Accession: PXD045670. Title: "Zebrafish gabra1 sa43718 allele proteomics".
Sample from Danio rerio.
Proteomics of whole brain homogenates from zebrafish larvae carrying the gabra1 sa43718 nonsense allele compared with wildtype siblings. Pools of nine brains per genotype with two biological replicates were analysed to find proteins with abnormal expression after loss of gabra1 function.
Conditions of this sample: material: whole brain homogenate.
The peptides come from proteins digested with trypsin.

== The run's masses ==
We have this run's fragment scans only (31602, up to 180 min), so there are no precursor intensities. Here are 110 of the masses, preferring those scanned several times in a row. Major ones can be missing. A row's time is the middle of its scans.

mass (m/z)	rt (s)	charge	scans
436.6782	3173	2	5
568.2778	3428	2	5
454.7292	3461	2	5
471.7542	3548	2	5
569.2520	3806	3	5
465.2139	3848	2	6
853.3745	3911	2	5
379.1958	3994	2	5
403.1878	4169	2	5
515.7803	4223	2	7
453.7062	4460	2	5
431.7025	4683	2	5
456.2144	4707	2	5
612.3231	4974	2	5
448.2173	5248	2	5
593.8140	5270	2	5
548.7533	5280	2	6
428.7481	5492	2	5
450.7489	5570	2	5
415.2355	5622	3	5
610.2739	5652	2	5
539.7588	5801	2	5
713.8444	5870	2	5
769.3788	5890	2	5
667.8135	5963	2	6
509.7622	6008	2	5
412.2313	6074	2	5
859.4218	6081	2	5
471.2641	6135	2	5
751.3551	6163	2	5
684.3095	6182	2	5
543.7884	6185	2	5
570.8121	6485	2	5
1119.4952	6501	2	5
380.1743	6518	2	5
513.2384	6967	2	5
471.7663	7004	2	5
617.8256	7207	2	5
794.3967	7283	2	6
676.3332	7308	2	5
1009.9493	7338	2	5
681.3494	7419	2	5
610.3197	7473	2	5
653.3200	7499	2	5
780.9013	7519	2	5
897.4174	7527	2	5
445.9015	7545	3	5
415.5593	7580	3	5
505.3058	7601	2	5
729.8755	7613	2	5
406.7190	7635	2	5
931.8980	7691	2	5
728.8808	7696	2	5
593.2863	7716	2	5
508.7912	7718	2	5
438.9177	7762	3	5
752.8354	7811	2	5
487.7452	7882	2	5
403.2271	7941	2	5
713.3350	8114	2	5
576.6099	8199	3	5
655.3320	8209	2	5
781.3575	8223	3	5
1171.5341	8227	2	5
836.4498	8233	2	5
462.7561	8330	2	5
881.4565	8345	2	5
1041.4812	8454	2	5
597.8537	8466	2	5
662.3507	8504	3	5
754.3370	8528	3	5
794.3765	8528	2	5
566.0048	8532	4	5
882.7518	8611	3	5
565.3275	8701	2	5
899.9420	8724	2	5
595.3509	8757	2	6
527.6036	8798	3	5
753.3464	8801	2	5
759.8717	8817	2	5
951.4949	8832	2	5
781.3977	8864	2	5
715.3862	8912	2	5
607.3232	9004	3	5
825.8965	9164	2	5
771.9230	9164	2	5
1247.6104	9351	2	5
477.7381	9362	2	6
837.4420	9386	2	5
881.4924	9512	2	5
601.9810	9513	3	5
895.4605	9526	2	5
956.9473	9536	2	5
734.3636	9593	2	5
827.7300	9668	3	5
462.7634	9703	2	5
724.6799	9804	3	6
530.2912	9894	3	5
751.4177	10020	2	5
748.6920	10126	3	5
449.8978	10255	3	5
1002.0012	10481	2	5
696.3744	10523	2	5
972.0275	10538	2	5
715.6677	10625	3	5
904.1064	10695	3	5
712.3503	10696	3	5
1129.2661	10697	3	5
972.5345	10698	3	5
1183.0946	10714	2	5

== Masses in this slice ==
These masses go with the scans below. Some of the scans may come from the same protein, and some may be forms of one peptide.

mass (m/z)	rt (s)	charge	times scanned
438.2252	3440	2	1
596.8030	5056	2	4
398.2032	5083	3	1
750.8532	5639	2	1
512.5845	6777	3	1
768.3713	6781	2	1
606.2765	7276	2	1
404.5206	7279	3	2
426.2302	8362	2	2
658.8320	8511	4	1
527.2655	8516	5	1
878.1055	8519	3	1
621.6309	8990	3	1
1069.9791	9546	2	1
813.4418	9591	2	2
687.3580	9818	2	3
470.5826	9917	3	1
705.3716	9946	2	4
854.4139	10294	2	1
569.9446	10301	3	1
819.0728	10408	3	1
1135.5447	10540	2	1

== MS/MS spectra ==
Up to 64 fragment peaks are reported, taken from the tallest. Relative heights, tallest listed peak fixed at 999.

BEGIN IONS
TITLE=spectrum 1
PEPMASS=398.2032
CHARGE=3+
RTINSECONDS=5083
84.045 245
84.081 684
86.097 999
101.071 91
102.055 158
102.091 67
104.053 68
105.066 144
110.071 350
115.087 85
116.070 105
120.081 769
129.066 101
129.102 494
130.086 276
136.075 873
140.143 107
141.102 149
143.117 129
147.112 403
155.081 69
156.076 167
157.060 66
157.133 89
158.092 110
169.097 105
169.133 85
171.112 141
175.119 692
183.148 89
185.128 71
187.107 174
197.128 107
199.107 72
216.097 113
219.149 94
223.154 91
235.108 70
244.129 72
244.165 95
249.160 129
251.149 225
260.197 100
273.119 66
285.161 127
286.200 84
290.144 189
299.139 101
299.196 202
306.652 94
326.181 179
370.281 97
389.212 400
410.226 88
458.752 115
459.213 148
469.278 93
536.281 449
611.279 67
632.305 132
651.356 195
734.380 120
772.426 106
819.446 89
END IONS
Peak labels:
- y1, 175.119
- y2, 290.144
- y3, 389.212
- y4, 536.281
- y6, 734.380
- b2, 216.097
- b4, 459.213
- y1-NH3, 158.092
- y2-NH3, 273.119
- b3-H2O, 326.181
- Imm-Q-NH3, 84.045
- Imm-K-NH3, 84.081
- Imm-Q, 101.071
- Imm-F, 120.081
Ranked matches:
- SQKDPTFVDR [near certain, 99%]

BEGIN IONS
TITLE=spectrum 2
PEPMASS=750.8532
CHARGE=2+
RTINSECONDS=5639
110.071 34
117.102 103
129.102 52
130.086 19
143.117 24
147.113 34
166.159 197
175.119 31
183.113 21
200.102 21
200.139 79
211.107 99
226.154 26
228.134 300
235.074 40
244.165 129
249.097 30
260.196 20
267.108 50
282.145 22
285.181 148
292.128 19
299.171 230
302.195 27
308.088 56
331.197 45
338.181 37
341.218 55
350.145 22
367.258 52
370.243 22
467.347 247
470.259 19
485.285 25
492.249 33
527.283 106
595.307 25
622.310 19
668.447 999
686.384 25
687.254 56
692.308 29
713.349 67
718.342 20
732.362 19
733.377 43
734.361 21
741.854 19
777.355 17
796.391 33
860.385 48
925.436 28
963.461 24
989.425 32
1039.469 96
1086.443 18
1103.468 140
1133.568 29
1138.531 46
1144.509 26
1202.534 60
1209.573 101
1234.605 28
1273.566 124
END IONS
Peak labels:
- y1, 147.113
- y2, 244.165
- y4, 470.259
- y5, 527.283
- y7, 713.349
- y8, 860.385
- y9, 989.425
- y10, 1103.468
- y11, 1202.534
- y12, 1273.566
- b2, 228.134
- b3, 299.171
- y1-H2O, 129.102
- y1-NH3, 130.086
- y2-H2O, 226.154
- y10-CH4SO, 1039.469
- y10-NH3, 1086.443
- y11-CH4SO, 1138.531
- y12-CH4SO, 1209.573
- y13-H2O^2+, 692.308
- b2-NH3, 211.107
- b3-NH3, 282.145
- a2, 200.139
- p-H2O^2+, 741.854
Ranked matches:
- VQAVNEM[Oxidation]GEGPEPK [near certain, 99%]

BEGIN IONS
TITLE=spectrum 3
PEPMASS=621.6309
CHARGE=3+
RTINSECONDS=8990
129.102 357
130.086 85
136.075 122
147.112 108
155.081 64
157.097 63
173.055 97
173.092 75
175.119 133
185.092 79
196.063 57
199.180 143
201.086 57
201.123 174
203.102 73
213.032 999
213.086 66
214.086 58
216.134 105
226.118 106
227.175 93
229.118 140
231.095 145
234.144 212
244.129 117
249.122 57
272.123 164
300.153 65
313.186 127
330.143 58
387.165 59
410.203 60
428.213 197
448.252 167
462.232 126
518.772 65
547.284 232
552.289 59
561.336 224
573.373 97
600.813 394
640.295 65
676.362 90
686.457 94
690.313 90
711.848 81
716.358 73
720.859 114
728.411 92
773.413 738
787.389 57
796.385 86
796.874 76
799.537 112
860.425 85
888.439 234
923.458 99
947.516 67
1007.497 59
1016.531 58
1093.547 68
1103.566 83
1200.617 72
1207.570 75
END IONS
Peak labels:
- y1, 175.119
- y4, 448.252
- y5, 561.336
- y6, 676.362
- y7, 773.413
- y8, 888.439
- y9, 1016.531
- y10, 1103.566
- y10^2+, 552.289
- y11, 1200.617
- y11^2+, 600.813
- y14^2+, 796.385
- b2, 173.055
- b3, 272.123
- a3, 244.129
- int(PSK), 313.186
- int(DPSK), 428.213
- int(PSKDPD), 640.295
Ranked matches:
- DGVEFDPSKDPDLSVSR [near certain, 99%]

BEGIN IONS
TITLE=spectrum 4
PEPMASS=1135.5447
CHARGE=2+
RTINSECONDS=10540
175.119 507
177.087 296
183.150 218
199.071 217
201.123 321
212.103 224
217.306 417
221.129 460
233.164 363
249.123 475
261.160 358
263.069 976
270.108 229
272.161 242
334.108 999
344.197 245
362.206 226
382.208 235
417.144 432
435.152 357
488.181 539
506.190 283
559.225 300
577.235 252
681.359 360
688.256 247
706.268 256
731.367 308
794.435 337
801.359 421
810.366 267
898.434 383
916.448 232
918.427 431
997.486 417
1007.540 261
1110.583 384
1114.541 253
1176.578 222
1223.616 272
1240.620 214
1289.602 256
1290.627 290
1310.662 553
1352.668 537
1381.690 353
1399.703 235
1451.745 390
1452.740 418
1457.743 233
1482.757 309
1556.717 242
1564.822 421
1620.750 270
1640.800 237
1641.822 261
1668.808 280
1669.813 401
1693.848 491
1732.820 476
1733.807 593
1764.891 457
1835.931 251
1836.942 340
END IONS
Peak labels:
- y2, 177.087
- y11, 1223.616
- y12, 1352.668
- y13, 1451.745
- y14, 1564.822
- y15, 1693.848
- y16, 1764.891
- y17, 1835.931
- b2, 263.069
- b3, 334.108
- b4, 435.152
- b5, 506.190
- b6, 577.235
- b7, 706.268
- b9, 918.427
- b15^2+, 810.366
- b16, 1732.820
- y3-H2O, 272.161
- b2-CH4SO, 199.071
- b3-CH4SO, 270.108
- b4-H2O, 417.144
- b5-H2O, 488.181
- b6-H2O, 559.225
- b7-H2O, 688.256
- b8-H2O, 801.359
- b16-CH4SO, 1668.808
- int(LS), 201.123
- int(TF-CO), 221.129
- int(FL-CO), 233.164
- int(TF), 249.123
- int(FL), 261.160
- int(LTF-H2O), 344.197
- int(LTF), 362.206
- y13 13C, 1452.740
- b16-CH4SO 13C, 1669.813
- y17 13C, 1836.942
Ranked matches:
- M[Oxidation]DATAAELVEERDTALTFLSA [near certain, 99%]

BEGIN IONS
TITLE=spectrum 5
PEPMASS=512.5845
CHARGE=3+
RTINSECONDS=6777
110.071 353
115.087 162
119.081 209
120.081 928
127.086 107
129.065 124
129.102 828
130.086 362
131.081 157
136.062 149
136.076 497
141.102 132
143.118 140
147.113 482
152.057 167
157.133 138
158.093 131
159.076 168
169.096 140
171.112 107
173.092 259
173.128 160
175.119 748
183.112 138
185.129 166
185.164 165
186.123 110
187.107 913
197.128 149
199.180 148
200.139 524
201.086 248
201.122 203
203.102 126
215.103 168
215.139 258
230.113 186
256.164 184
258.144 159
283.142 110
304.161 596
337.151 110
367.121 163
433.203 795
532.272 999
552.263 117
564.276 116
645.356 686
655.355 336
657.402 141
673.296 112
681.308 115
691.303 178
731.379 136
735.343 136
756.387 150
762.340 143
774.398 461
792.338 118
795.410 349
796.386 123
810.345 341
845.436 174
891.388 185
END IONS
Peak labels:
- y1, 175.119
- y2, 304.161
- y3, 433.203
- y4, 532.272
- y5, 645.356
- y6, 774.398
- y7, 845.436
- b2, 186.123
- b7, 691.303
- b8, 762.340
- b9, 891.388
- b13^2+, 681.308
- y1-NH3, 158.093
- y6-H2O, 756.387
- b2-NH3, 169.096
- b7-H2O, 673.296
- b7-H2O^2+, 337.151
Ranked matches:
- GKM[Oxidation]DATAAELVEER [near certain, 99%]

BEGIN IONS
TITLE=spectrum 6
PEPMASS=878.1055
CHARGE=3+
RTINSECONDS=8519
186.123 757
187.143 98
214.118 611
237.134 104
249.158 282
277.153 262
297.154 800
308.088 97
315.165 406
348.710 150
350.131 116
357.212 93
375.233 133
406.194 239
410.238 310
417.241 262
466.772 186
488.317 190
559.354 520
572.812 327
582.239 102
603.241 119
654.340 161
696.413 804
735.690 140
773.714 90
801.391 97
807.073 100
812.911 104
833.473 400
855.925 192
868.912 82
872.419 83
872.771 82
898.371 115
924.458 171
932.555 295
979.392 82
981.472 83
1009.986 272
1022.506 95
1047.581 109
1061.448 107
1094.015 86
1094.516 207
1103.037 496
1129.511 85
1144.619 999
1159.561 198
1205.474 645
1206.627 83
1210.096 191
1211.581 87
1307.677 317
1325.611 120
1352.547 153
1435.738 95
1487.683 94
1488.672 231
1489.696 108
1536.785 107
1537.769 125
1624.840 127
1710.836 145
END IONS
Peak labels:
- y3, 375.233
- y4, 488.317
- y5, 559.354
- y6, 696.413
- y6^2+, 348.710
- y7, 833.473
- y7^2+, 417.241
- y8^2+, 466.772
- y10, 1144.619
- y10^2+, 572.812
- y11, 1307.677
- y11^2+, 654.340
- y12, 1435.738
- y13, 1536.785
- y15, 1710.836
- y15^2+, 855.925
- y16^2+, 924.458
- y17^2+, 981.472
- y18^2+, 1009.986
- y19^2+, 1103.037
- y20^2+, 1159.561
- y21^2+, 1210.096
- b2, 214.118
- b3, 315.165
- b12, 1325.611
- b13, 1488.672
- y19-H2O^2+, 1094.015
- y19-NH3^2+, 1094.516
- b3-H2O, 297.154
- b4-H2O, 410.238
- a2, 186.123
- p-NH3^3+, 872.419
- int(VH), 237.134
Ranked matches:
- NVTIWGNHSSTQYPDVHHAIVTR [near certain, 99%]

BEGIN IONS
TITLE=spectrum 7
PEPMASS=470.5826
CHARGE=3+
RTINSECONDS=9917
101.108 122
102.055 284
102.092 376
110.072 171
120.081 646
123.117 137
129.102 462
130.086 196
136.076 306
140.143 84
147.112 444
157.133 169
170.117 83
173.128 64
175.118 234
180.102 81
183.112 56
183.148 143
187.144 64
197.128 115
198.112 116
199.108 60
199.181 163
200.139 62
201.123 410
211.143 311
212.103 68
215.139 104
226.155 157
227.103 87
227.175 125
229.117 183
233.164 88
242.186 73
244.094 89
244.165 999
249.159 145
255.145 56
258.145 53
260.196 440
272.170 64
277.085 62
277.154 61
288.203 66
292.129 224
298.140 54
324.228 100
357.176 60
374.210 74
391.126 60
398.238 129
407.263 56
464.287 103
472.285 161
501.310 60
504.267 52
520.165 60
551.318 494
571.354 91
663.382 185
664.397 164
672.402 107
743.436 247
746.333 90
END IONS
Peak labels:
- y1, 147.112
- y2, 260.196
- y3, 407.263
- y4, 464.287
- y5, 551.318
- y6, 664.397
- b2, 227.175
- b3, 374.210
- b6, 746.333
- y1-H2O, 129.102
- y1-NH3, 130.086
- y2-H2O, 242.186
- a2, 199.181
- int(LSG), 258.145
- int(SGF), 292.129
- int(NEL), 357.176
- int(M[Oxidation]EN), 391.126
- Imm-K, 101.108
- Imm-E, 102.055
- Imm-F, 120.081
Ranked matches:
- ILM[Oxidation]ENELSGFLK [near certain, 99%]

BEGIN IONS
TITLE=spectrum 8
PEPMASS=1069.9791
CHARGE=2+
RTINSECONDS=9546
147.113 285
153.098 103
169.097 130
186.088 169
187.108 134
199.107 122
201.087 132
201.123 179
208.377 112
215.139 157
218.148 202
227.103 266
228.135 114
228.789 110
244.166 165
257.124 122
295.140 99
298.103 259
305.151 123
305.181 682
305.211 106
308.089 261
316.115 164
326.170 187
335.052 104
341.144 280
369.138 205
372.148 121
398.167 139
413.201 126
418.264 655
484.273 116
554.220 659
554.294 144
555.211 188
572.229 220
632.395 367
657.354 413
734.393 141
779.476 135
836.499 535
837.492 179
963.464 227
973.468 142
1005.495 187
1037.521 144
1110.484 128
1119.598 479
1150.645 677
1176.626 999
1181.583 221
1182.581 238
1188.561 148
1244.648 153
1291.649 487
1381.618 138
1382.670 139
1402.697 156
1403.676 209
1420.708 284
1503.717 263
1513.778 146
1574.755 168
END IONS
Peak labels:
- y1, 147.113
- y2, 218.148
- y3, 305.181
- y4, 418.264
- y6, 632.395
- y7, 779.476
- y8, 836.499
- y11, 1119.598
- y12, 1176.626
- y13, 1291.649
- y14, 1420.708
- b2, 201.087
- b3, 316.115
- b6, 572.229
- y2-NH3, 201.123
- y14-H2O, 1402.697
- y14-NH3, 1403.676
- b3-H2O, 298.103
- b4-H2O, 369.138
- b6-H2O, 554.220
- b6-NH3, 555.211
- int(AN), 186.088
- int(TI), 215.139
- int(ANA), 257.124
- int(GPGE), 341.144
- int(ADAN), 372.148
Ranked matches:
- EADANAM[Oxidation]EDGPGEGFTILSAK [near certain, 99%]

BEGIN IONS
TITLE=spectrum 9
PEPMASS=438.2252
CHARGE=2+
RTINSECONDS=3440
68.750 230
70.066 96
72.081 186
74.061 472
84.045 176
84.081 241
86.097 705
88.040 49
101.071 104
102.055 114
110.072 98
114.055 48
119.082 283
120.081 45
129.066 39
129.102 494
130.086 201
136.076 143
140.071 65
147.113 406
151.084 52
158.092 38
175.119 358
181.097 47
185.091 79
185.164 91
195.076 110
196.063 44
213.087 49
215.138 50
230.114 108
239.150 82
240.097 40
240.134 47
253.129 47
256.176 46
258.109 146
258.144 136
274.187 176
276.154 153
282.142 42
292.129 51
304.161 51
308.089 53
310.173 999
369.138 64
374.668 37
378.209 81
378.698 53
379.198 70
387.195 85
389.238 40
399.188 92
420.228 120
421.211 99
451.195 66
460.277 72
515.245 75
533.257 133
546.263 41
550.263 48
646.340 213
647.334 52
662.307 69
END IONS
Peak labels:
- y1, 147.113
- y2, 276.154
- y3, 389.238
- y4, 460.277
- y6, 646.340
- b2, 230.114
- y1-H2O, 129.102
- y1-NH3, 130.086
- y2-H2O, 258.144
- y7-H2O^2+, 378.698
- b2-NH3, 213.087
- a1, 74.061
- int(GEA-H2O), 240.097
- int(GEA), 258.109
- Imm-E-H2O, 84.045
- Imm-K-NH3, 84.081
- Imm-L/I, 86.097
- Imm-Q, 101.071
- Imm-E, 102.055
Ranked matches:
- TQGEALEK [near certain, 98%]

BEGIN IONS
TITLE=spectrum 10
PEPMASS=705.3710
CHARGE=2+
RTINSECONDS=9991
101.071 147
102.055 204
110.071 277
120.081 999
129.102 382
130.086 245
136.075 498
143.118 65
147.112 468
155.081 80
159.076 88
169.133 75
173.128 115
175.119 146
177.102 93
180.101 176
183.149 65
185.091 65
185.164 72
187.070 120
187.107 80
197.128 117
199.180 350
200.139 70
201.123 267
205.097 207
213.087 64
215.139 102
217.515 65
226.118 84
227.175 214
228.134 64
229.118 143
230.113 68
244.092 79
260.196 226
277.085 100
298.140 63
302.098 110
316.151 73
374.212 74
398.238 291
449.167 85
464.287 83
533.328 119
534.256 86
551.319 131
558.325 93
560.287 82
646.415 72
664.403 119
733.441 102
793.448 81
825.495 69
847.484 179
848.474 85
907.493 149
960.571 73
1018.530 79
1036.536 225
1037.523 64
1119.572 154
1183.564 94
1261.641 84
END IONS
Same neutral mass as scan 7, in a different charge state. Recurring here: scan 7's b2, b3, y1, y2, y4, y5 and y6.
Peak labels:
- y1, 147.112
- y2, 260.196
- y4, 464.287
- y5, 551.319
- y6, 664.403
- y7, 793.448
- y8, 907.493
- y9, 1036.536
- y10, 1183.564
- b2, 227.175
- b3, 374.212
- y1-H2O, 129.102
- y1-NH3, 130.086
- y9-H2O, 1018.530
- y10-CH4SO, 1119.572
- a2, 199.180
- Imm-E, 102.055
- Imm-F, 120.081
Ranked matches:
- ILM[Oxidation]ENELSGFLK [near certain, 99%]

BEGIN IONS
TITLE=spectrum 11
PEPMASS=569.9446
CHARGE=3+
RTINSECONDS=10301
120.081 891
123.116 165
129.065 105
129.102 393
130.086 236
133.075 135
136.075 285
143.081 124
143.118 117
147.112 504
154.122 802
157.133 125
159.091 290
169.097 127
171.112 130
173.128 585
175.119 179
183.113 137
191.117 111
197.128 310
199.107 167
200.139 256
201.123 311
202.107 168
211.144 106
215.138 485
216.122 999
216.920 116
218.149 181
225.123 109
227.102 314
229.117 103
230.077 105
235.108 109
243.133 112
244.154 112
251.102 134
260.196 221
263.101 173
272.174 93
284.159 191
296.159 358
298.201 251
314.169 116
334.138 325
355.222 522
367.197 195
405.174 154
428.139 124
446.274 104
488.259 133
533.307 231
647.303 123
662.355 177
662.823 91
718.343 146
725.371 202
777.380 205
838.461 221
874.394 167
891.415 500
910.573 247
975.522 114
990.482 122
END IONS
Peak labels:
- y1, 147.112
- y2, 260.196
- y3, 446.274
- y4, 533.307
- y5, 662.355
- y6, 777.380
- y7, 891.415
- y8, 990.482
- b2, 243.133
- b3, 314.169
- b6, 647.303
- b7, 718.343
- y1-H2O, 129.102
- y1-NH3, 130.086
- y7-NH3, 874.394
- b2-H2O, 225.123
- b3-H2O, 296.159
- b4-H2O, 367.197
- a2, 215.138
- int(AFD), 334.138
- int(AAFD), 405.174
- Imm-F, 120.081
- Imm-W, 159.091
Ranked matches:
- EIAAFDAVNDESWLK [near certain, 99%]

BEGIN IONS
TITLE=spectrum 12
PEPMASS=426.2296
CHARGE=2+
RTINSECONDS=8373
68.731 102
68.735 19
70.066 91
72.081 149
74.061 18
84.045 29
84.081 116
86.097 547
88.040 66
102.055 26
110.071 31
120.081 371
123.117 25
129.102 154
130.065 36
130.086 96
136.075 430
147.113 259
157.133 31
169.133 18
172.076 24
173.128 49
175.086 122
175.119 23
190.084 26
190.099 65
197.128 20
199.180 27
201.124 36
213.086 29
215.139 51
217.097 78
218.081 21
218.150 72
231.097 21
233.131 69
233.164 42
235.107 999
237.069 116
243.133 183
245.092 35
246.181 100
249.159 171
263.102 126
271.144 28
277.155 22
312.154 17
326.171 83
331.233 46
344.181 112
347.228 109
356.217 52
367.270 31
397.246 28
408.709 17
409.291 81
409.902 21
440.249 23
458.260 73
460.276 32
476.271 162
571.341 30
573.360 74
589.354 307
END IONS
Peak labels:
- y1, 147.113
- y2, 246.181
- y3, 347.228
- y4, 476.271
- y5, 589.354
- b2, 263.102
- y1-H2O, 129.102
- y1-NH3, 130.086
- y4-H2O, 458.260
- y5-H2O, 571.341
- b2-H2O, 245.092
- a1, 88.040
- a2, 235.107
- int(TV-CO), 173.128
- int(TV), 201.124
- int(ET-H2O), 213.086
- int(LE-CO), 215.139
- int(ET), 231.097
- int(LE), 243.133
- int(LET-H2O), 326.171
- int(LET), 344.181
- Imm-V, 72.081
- Imm-T, 74.061
- Imm-E-H2O, 84.045
- Imm-K-NH3, 84.081
- Imm-L/I, 86.097
- Imm-E, 102.055
- Imm-F, 120.081
Ranked matches:
- DFLETVK [near certain, 99%]

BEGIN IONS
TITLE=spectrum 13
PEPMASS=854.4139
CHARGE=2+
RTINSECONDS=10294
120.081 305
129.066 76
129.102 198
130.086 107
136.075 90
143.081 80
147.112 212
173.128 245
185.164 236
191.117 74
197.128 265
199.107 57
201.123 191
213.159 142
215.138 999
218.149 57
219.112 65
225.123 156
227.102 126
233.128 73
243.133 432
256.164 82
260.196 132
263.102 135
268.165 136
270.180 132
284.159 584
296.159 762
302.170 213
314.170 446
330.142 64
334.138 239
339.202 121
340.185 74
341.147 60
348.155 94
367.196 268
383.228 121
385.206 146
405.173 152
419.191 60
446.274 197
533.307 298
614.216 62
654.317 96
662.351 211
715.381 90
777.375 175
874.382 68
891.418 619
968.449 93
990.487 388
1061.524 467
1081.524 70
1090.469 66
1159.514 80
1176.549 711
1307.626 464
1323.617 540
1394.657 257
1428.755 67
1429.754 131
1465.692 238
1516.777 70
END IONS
The same neutral mass as scan 11, in a different charge state and at about the same time. Recurring here: that scan's y1, y2, y3, y4, y5, y6, y7 and y8.
Peak labels:
- y1, 147.112
- y2, 260.196
- y3, 446.274
- y4, 533.307
- y5, 662.351
- y6, 777.375
- y7, 891.418
- y8, 990.487
- y9, 1061.524
- y10, 1176.549
- y11, 1323.617
- y12, 1394.657
- y13, 1465.692
- b2, 243.133
- b3, 314.170
- b4, 385.206
- y1-H2O, 129.102
- y1-NH3, 130.086
- y10-NH3, 1159.514
- b2-H2O, 225.123
- b3-H2O, 296.159
- b4-H2O, 367.196
- a2, 215.138
- int(AA), 143.081
- int(AF-CO), 191.117
- int(AF), 219.112
- int(IAA), 256.164
- int(FD), 263.102
- int(AFD), 334.138
- int(AAFD), 405.173
- Imm-F, 120.081
Ranked matches:
- EIAAFDAVNDESWLK [near certain, 99%]

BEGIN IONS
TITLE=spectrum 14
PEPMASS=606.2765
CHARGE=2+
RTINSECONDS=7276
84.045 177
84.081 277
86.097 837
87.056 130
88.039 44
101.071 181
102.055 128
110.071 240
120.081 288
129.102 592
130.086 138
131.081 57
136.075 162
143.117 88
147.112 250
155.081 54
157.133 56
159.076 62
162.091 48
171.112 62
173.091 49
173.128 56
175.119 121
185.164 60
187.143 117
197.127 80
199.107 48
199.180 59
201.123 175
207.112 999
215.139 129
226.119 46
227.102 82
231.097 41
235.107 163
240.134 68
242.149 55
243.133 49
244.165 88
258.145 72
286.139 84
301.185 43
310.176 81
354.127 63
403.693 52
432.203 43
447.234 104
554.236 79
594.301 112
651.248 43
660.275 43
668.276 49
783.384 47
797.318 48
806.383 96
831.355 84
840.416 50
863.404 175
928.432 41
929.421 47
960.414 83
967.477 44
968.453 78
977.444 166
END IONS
Peak labels:
- y1, 147.112
- y2, 310.176
- y3, 447.234
- y4, 594.301
- y6, 806.383
- y6^2+, 403.693
- y7, 863.404
- y7^2+, 432.203
- y8, 977.444
- b2, 235.107
- y1-H2O, 129.102
- y1-NH3, 130.086
- y8-NH3, 960.414
- a2, 207.112
- int(PDFHY), 660.275
- Imm-K-NH3, 84.081
- Imm-N, 87.056
- Imm-D, 88.039
- Imm-H, 110.071
- Imm-F, 120.081
- Imm-Y, 136.075
Ranked matches:
- SFNGPDFHYK [near certain, 99%]

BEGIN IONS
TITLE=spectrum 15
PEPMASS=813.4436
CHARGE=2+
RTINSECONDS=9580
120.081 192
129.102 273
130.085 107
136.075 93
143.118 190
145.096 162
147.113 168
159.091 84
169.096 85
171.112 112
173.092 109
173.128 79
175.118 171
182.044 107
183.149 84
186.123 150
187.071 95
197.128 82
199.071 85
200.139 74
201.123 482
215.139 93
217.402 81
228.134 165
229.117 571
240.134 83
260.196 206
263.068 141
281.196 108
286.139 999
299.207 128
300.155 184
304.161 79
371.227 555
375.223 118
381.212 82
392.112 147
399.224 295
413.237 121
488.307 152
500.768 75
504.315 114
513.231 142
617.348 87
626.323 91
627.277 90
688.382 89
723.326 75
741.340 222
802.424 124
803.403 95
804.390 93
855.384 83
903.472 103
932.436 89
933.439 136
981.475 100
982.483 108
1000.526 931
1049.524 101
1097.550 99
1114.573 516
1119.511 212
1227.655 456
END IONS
Peak labels:
- y1, 147.113
- y2, 260.196
- y3, 375.223
- y4, 488.307
- y5, 617.348
- y6, 688.382
- y7, 802.424
- y8, 903.472
- y9, 1000.526
- y9^2+, 500.768
- y10, 1114.573
- y11, 1227.655
- b2, 229.117
- b3, 286.139
- b4, 399.224
- y1-H2O, 129.102
- y1-NH3, 130.085
- y10-NH3, 1097.550
- b4-H2O, 381.212
- a2, 201.123
- a4, 371.227
- int(GI-CO), 143.118
- int(GI), 171.112
- int(EG), 187.071
- int(IN-CO), 200.139
- int(IN), 228.134
- int(EGI), 300.155
- int(EGII), 413.237
- int(PTNAE), 513.231
Ranked matches:
- VEGIINPTNAEIDLK [near certain, 99%]

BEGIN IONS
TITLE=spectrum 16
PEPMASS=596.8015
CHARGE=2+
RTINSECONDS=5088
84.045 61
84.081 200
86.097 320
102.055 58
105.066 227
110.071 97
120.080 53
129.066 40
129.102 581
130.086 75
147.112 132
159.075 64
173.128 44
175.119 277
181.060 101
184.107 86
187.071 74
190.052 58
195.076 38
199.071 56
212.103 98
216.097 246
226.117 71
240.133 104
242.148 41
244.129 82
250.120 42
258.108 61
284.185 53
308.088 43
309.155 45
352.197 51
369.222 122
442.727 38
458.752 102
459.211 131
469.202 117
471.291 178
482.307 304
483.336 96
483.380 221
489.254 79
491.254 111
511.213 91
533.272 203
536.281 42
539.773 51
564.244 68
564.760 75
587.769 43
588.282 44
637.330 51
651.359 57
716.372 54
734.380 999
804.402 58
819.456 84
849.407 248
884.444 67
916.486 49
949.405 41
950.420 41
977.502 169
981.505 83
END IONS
Same neutral mass as scan 1, in a different charge state and at about the same time. The peaks in common include that scan's b2, y1, y4 and y6.
Peak labels:
- y1, 175.119
- y4, 536.281
- y5, 637.330
- y6, 734.380
- y7, 849.407
- y8, 977.502
- y8^2+, 489.254
- b2, 216.097
- y6-H2O, 716.372
- b2-NH3, 199.071
- p-NH3^2+, 588.282
- Imm-Q-NH3, 84.045
- Imm-K-NH3, 84.081
- Imm-F, 120.080
Ranked matches:
- SQKDPTFVDR [near certain, 99%]

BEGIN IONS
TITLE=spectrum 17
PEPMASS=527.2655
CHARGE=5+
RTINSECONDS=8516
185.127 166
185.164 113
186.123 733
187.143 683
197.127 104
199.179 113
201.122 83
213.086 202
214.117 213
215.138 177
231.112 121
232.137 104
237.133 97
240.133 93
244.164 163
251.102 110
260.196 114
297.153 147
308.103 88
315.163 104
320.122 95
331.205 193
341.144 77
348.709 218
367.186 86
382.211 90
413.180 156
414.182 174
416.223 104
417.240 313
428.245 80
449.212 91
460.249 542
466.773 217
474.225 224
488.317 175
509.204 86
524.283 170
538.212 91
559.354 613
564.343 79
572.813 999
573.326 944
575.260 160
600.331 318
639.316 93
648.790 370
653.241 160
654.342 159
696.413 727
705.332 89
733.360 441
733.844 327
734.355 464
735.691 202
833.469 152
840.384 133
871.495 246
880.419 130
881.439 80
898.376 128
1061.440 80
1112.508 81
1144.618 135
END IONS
The same neutral mass as scan 6, in a different charge state and at about the same time. The peaks in common include scan 6's y6, y6^2+, y7, y7^2+, y8^2+, y10, y10^2+ and y11^2+.
Peak labels:
- y4, 488.317
- y5, 559.354
- y6, 696.413
- y6^2+, 348.709
- y7, 833.469
- y7^2+, 417.240
- y8^2+, 466.773
- y9^2+, 524.283
- y10, 1144.618
- y10^2+, 572.813
- y10^3+, 382.211
- y11^2+, 654.342
- y19^3+, 735.691
- b2, 214.117
- b3, 315.163
- b4, 428.245
- b3-H2O, 297.153
- a2, 186.123
- int(HSST), 413.180
- int(PDVH), 449.212
Ranked matches:
- NVTIWGNHSSTQYPDVHHAIVTR [near certain, 99%]

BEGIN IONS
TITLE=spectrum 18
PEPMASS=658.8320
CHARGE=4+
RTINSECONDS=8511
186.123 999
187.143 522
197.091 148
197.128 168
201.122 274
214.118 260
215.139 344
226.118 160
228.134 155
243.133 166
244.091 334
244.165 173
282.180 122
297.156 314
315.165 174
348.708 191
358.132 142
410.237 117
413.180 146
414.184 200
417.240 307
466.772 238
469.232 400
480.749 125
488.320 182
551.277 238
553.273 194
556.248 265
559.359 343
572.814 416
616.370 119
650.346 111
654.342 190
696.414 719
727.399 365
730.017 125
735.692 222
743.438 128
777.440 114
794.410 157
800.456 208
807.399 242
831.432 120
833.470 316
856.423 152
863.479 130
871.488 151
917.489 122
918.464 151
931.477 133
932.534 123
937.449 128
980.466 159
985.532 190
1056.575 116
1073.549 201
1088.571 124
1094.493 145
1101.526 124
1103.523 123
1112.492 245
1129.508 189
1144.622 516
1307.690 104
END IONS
Same neutral mass as scan 6, in a different charge state and at about the same time. The peaks in common include that scan's y6^2+, y7, y7^2+, y8^2+, y10, y10^2+, y11 and y11^2+.
Peak labels:
- y4, 488.320
- y5, 559.359
- y6, 696.414
- y6^2+, 348.708
- y7, 833.470
- y7^2+, 417.240
- y8, 932.534
- y8^2+, 466.772
- y10, 1144.622
- y10^2+, 572.814
- y11, 1307.690
- y11^2+, 654.342
- y19^3+, 735.692
- b2, 214.118
- b3, 315.165
- b2-NH3, 197.091
- b3-H2O, 297.156
- b4-H2O, 410.237
- a2, 186.123
- int(TI-CO), 187.143
- int(TI-H2O), 197.128
- int(VT), 201.122
- int(TI), 215.139
- int(HSST), 413.180
Ranked matches:
- NVTIWGNHSSTQYPDVHHAIVTR [very likely, 90%]

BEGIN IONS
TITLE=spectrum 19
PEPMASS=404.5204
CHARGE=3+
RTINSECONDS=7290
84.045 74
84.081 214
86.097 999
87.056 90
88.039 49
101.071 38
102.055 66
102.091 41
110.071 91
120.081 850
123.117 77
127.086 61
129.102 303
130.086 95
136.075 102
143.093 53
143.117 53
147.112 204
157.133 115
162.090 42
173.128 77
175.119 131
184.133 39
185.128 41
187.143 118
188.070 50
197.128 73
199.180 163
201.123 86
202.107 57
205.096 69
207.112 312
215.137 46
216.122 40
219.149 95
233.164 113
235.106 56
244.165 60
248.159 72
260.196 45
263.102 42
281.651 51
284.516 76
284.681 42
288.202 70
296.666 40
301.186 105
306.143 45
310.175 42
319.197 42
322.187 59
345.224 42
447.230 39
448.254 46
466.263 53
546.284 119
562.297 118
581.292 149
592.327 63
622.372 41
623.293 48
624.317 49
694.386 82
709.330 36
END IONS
The same neutral mass as scan 14, in a different charge state and at about the same time. The peaks in common include that scan's b2, y1, y2 and y3.
Peak labels:
- y1, 147.112
- y2, 310.175
- y3, 447.230
- y5, 709.330
- b2, 235.106
- y1-H2O, 129.102
- y1-NH3, 130.086
- a2, 207.112
- Imm-K-NH3, 84.081
- Imm-N, 87.056
- Imm-D, 88.039
- Imm-H, 110.071
- Imm-F, 120.081
- Imm-Y, 136.075
Ranked matches:
- SFNGPDFHYK [near certain, 98%]

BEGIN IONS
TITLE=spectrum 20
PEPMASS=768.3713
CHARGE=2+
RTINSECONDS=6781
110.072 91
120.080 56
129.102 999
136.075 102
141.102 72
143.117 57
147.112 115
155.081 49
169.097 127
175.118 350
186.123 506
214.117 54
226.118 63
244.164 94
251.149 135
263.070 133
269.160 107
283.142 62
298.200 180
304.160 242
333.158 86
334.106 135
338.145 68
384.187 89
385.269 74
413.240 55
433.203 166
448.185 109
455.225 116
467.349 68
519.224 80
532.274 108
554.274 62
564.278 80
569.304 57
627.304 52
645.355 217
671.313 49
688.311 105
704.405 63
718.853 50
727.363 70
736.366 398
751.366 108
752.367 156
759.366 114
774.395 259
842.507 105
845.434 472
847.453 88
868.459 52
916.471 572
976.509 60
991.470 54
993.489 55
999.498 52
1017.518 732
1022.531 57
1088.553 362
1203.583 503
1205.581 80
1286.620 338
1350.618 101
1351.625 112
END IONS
Same neutral mass as scan 5, at another charge and at about the same time. The peaks in common include that scan's b2, y1, y2, y3, y4, y5, y6 and y7.
Peak labels:
- y1, 175.118
- y2, 304.160
- y3, 433.203
- y4, 532.274
- y5, 645.355
- y6, 774.395
- y7, 845.434
- y8, 916.471
- y9, 1017.518
- y10, 1088.553
- y11, 1203.583
- y12, 1350.618
- b2, 186.123
- b3, 333.158
- b4, 448.185
- b5, 519.224
- y12-CH4SO, 1286.620
- b2-NH3, 169.097
- b3-CH4SO, 269.160
- b4-CH4SO, 384.187
- b5-CH4SO, 455.225
- b7-CH4SO, 627.304
- p-CH4SO^2+, 736.366
- p-H2O^2+, 759.366
- int(M[Oxidation]D), 263.070
- int(M[Oxidation]DA), 334.106
- int(AELV), 413.240
- y12 13C, 1351.625
Ranked matches:
- GKM[Oxidation]DATAAELVEER [near certain, 99%]

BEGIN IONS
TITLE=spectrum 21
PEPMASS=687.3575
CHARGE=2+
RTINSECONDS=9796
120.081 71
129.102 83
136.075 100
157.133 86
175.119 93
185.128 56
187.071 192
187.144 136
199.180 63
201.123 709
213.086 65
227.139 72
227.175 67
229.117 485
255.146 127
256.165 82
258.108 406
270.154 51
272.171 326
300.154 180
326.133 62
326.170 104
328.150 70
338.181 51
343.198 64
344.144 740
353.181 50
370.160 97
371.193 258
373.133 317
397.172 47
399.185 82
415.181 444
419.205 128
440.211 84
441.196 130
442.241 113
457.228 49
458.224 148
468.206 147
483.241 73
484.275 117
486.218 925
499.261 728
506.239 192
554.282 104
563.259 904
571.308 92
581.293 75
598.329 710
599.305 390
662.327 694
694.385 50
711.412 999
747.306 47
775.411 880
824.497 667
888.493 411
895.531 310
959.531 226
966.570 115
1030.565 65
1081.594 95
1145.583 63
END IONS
Peak labels:
- y1, 175.119
- y2, 272.171
- y3, 419.205
- y4, 506.239
- y5, 563.259
- y6, 662.327
- y7, 775.411
- y8, 888.493
- y9, 959.531
- y10, 1030.565
- b2, 229.117
- b3, 344.144
- b4, 415.181
- b5, 486.218
- b6, 599.305
- y2-NH3, 255.146
- y4-CH4SO, 442.241
- y5-CH4SO, 499.261
- y6-CH4SO, 598.329
- y7-CH4SO, 711.412
- y8-CH4SO, 824.497
- y9-CH4SO, 895.531
- y10-CH4SO, 966.570
- y11-CH4SO, 1081.594
- b3-H2O, 326.133
- b4-H2O, 397.172
- b5-H2O, 468.206
- b6-H2O, 581.293
- a2, 201.123
- a5, 458.224
- a6, 571.308
- int(AI-CO), 157.133
- int(AI), 185.128
- int(DA), 187.071
- int(IL-CO), 199.180
- int(IL), 227.175
- int(AAI), 256.165
- int(DAA), 258.108
- int(LDA), 300.154
- int(LDAA), 371.193
Ranked matches:
- DLDAAILVGSM[Oxidation]PR [near certain, 99%]

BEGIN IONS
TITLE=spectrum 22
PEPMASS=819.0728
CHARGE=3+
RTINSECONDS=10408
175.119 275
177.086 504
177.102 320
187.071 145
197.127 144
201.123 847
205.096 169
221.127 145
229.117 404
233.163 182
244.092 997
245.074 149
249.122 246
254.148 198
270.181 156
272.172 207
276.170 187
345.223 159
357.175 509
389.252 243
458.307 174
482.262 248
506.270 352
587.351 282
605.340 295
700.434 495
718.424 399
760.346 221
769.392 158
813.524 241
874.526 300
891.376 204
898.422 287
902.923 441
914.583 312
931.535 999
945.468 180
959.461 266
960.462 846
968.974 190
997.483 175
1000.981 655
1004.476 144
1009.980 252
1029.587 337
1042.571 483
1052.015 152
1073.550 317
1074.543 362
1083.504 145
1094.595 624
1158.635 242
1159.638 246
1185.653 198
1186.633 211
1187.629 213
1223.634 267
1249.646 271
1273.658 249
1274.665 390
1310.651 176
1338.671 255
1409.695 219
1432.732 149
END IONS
Compared with scan 4, this peptide measures about 185.12 Da heavier. The peaks in common include that scan's y2 and y11. Moved by the same mass, divided by the ion's charge: scan 4's b7 to 891.376 (b9 here), b15^2+ to 902.923 (b17^2+ here).
Peak labels:
- y2, 177.086
- y10, 1094.595
- y11, 1223.634
- b9, 891.376
- b10, 1004.476
- b17^2+, 902.923
- b18^2+, 959.461
- b19^2+, 1009.980
- b20^2+, 1083.504
- b19-H2O^2+, 1000.981
Ranked matches:
- GKM[Oxidation]DATAAELVEERDTALTFLSA [very likely, 90%]

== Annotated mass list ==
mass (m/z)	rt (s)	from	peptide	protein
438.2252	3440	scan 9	TQGEALEK	mdh1aa
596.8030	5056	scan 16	SQKDPTFVDR	s100a10a
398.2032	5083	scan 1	SQKDPTFVDR	s100a10a
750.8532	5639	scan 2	VQAVNEM[Oxidation]GEGPEPK	l1cama
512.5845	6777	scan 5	GKM[Oxidation]DATAAELVEER	mdh1aa
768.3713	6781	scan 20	GKM[Oxidation]DATAAELVEER	mdh1aa
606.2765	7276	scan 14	SFNGPDFHYK	l1cama
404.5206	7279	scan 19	SFNGPDFHYK	l1cama
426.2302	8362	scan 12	DFLETVK	macroh2a2
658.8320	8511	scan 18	NVTIWGNHSSTQYPDVHHAIVTR	mdh1aa
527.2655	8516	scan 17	NVTIWGNHSSTQYPDVHHAIVTR	mdh1aa
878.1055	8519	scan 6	NVTIWGNHSSTQYPDVHHAIVTR	mdh1aa
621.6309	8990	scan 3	DGVEFDPSKDPDLSVSR	l1cama
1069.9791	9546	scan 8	EADANAM[Oxidation]EDGPGEGFTILSAK	macroh2a2
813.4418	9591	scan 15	VEGIINPTNAEIDLK	macroh2a2
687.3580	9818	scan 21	DLDAAILVGSM[Oxidation]PR	mdh1aa
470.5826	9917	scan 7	ILM[Oxidation]ENELSGFLK	s100a10a
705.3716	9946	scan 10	ILM[Oxidation]ENELSGFLK	s100a10a
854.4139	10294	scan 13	EIAAFDAVNDESWLK	mdh1aa
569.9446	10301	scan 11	EIAAFDAVNDESWLK	mdh1aa
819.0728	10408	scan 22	GKM[Oxidation]DATAAELVEERDTALTFLSA	mdh1aa
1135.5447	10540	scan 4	M[Oxidation]DATAAELVEERDTALTFLSA	mdh1aa

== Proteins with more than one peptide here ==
- Scans 1, 7, 10 and 16: 2 peptides of Protein S100 (s100a10a, Q5XJJ5). These scans cover residues 36-57 of its 102 residues.
- Scans 2, 3, 14 and 19: 3 peptides of Neural cell adhesion molecule L1 (l1cama, Q6U7I4). These scans cover residues 88-104, 752-761 and 799-812 of its 1271 residues.
- Scans 4, 5, 6, 9, 11, 13, 17, 18, 20, 21 and 22: 7 peptides of Malate dehydrogenase (mdh1aa, A0A8M1P861). These scans cover residues 80-92, 111-118, 180-202, 206-220 and 311-333 of its 354 residues.
- Scans 8, 12 and 15: 3 peptides of Core histone macro-H2A.2 isoform X1 (macroh2a2, A0AC58H129). These scans cover residues 164-184, 207-221 and 235-241 of its 367 residues.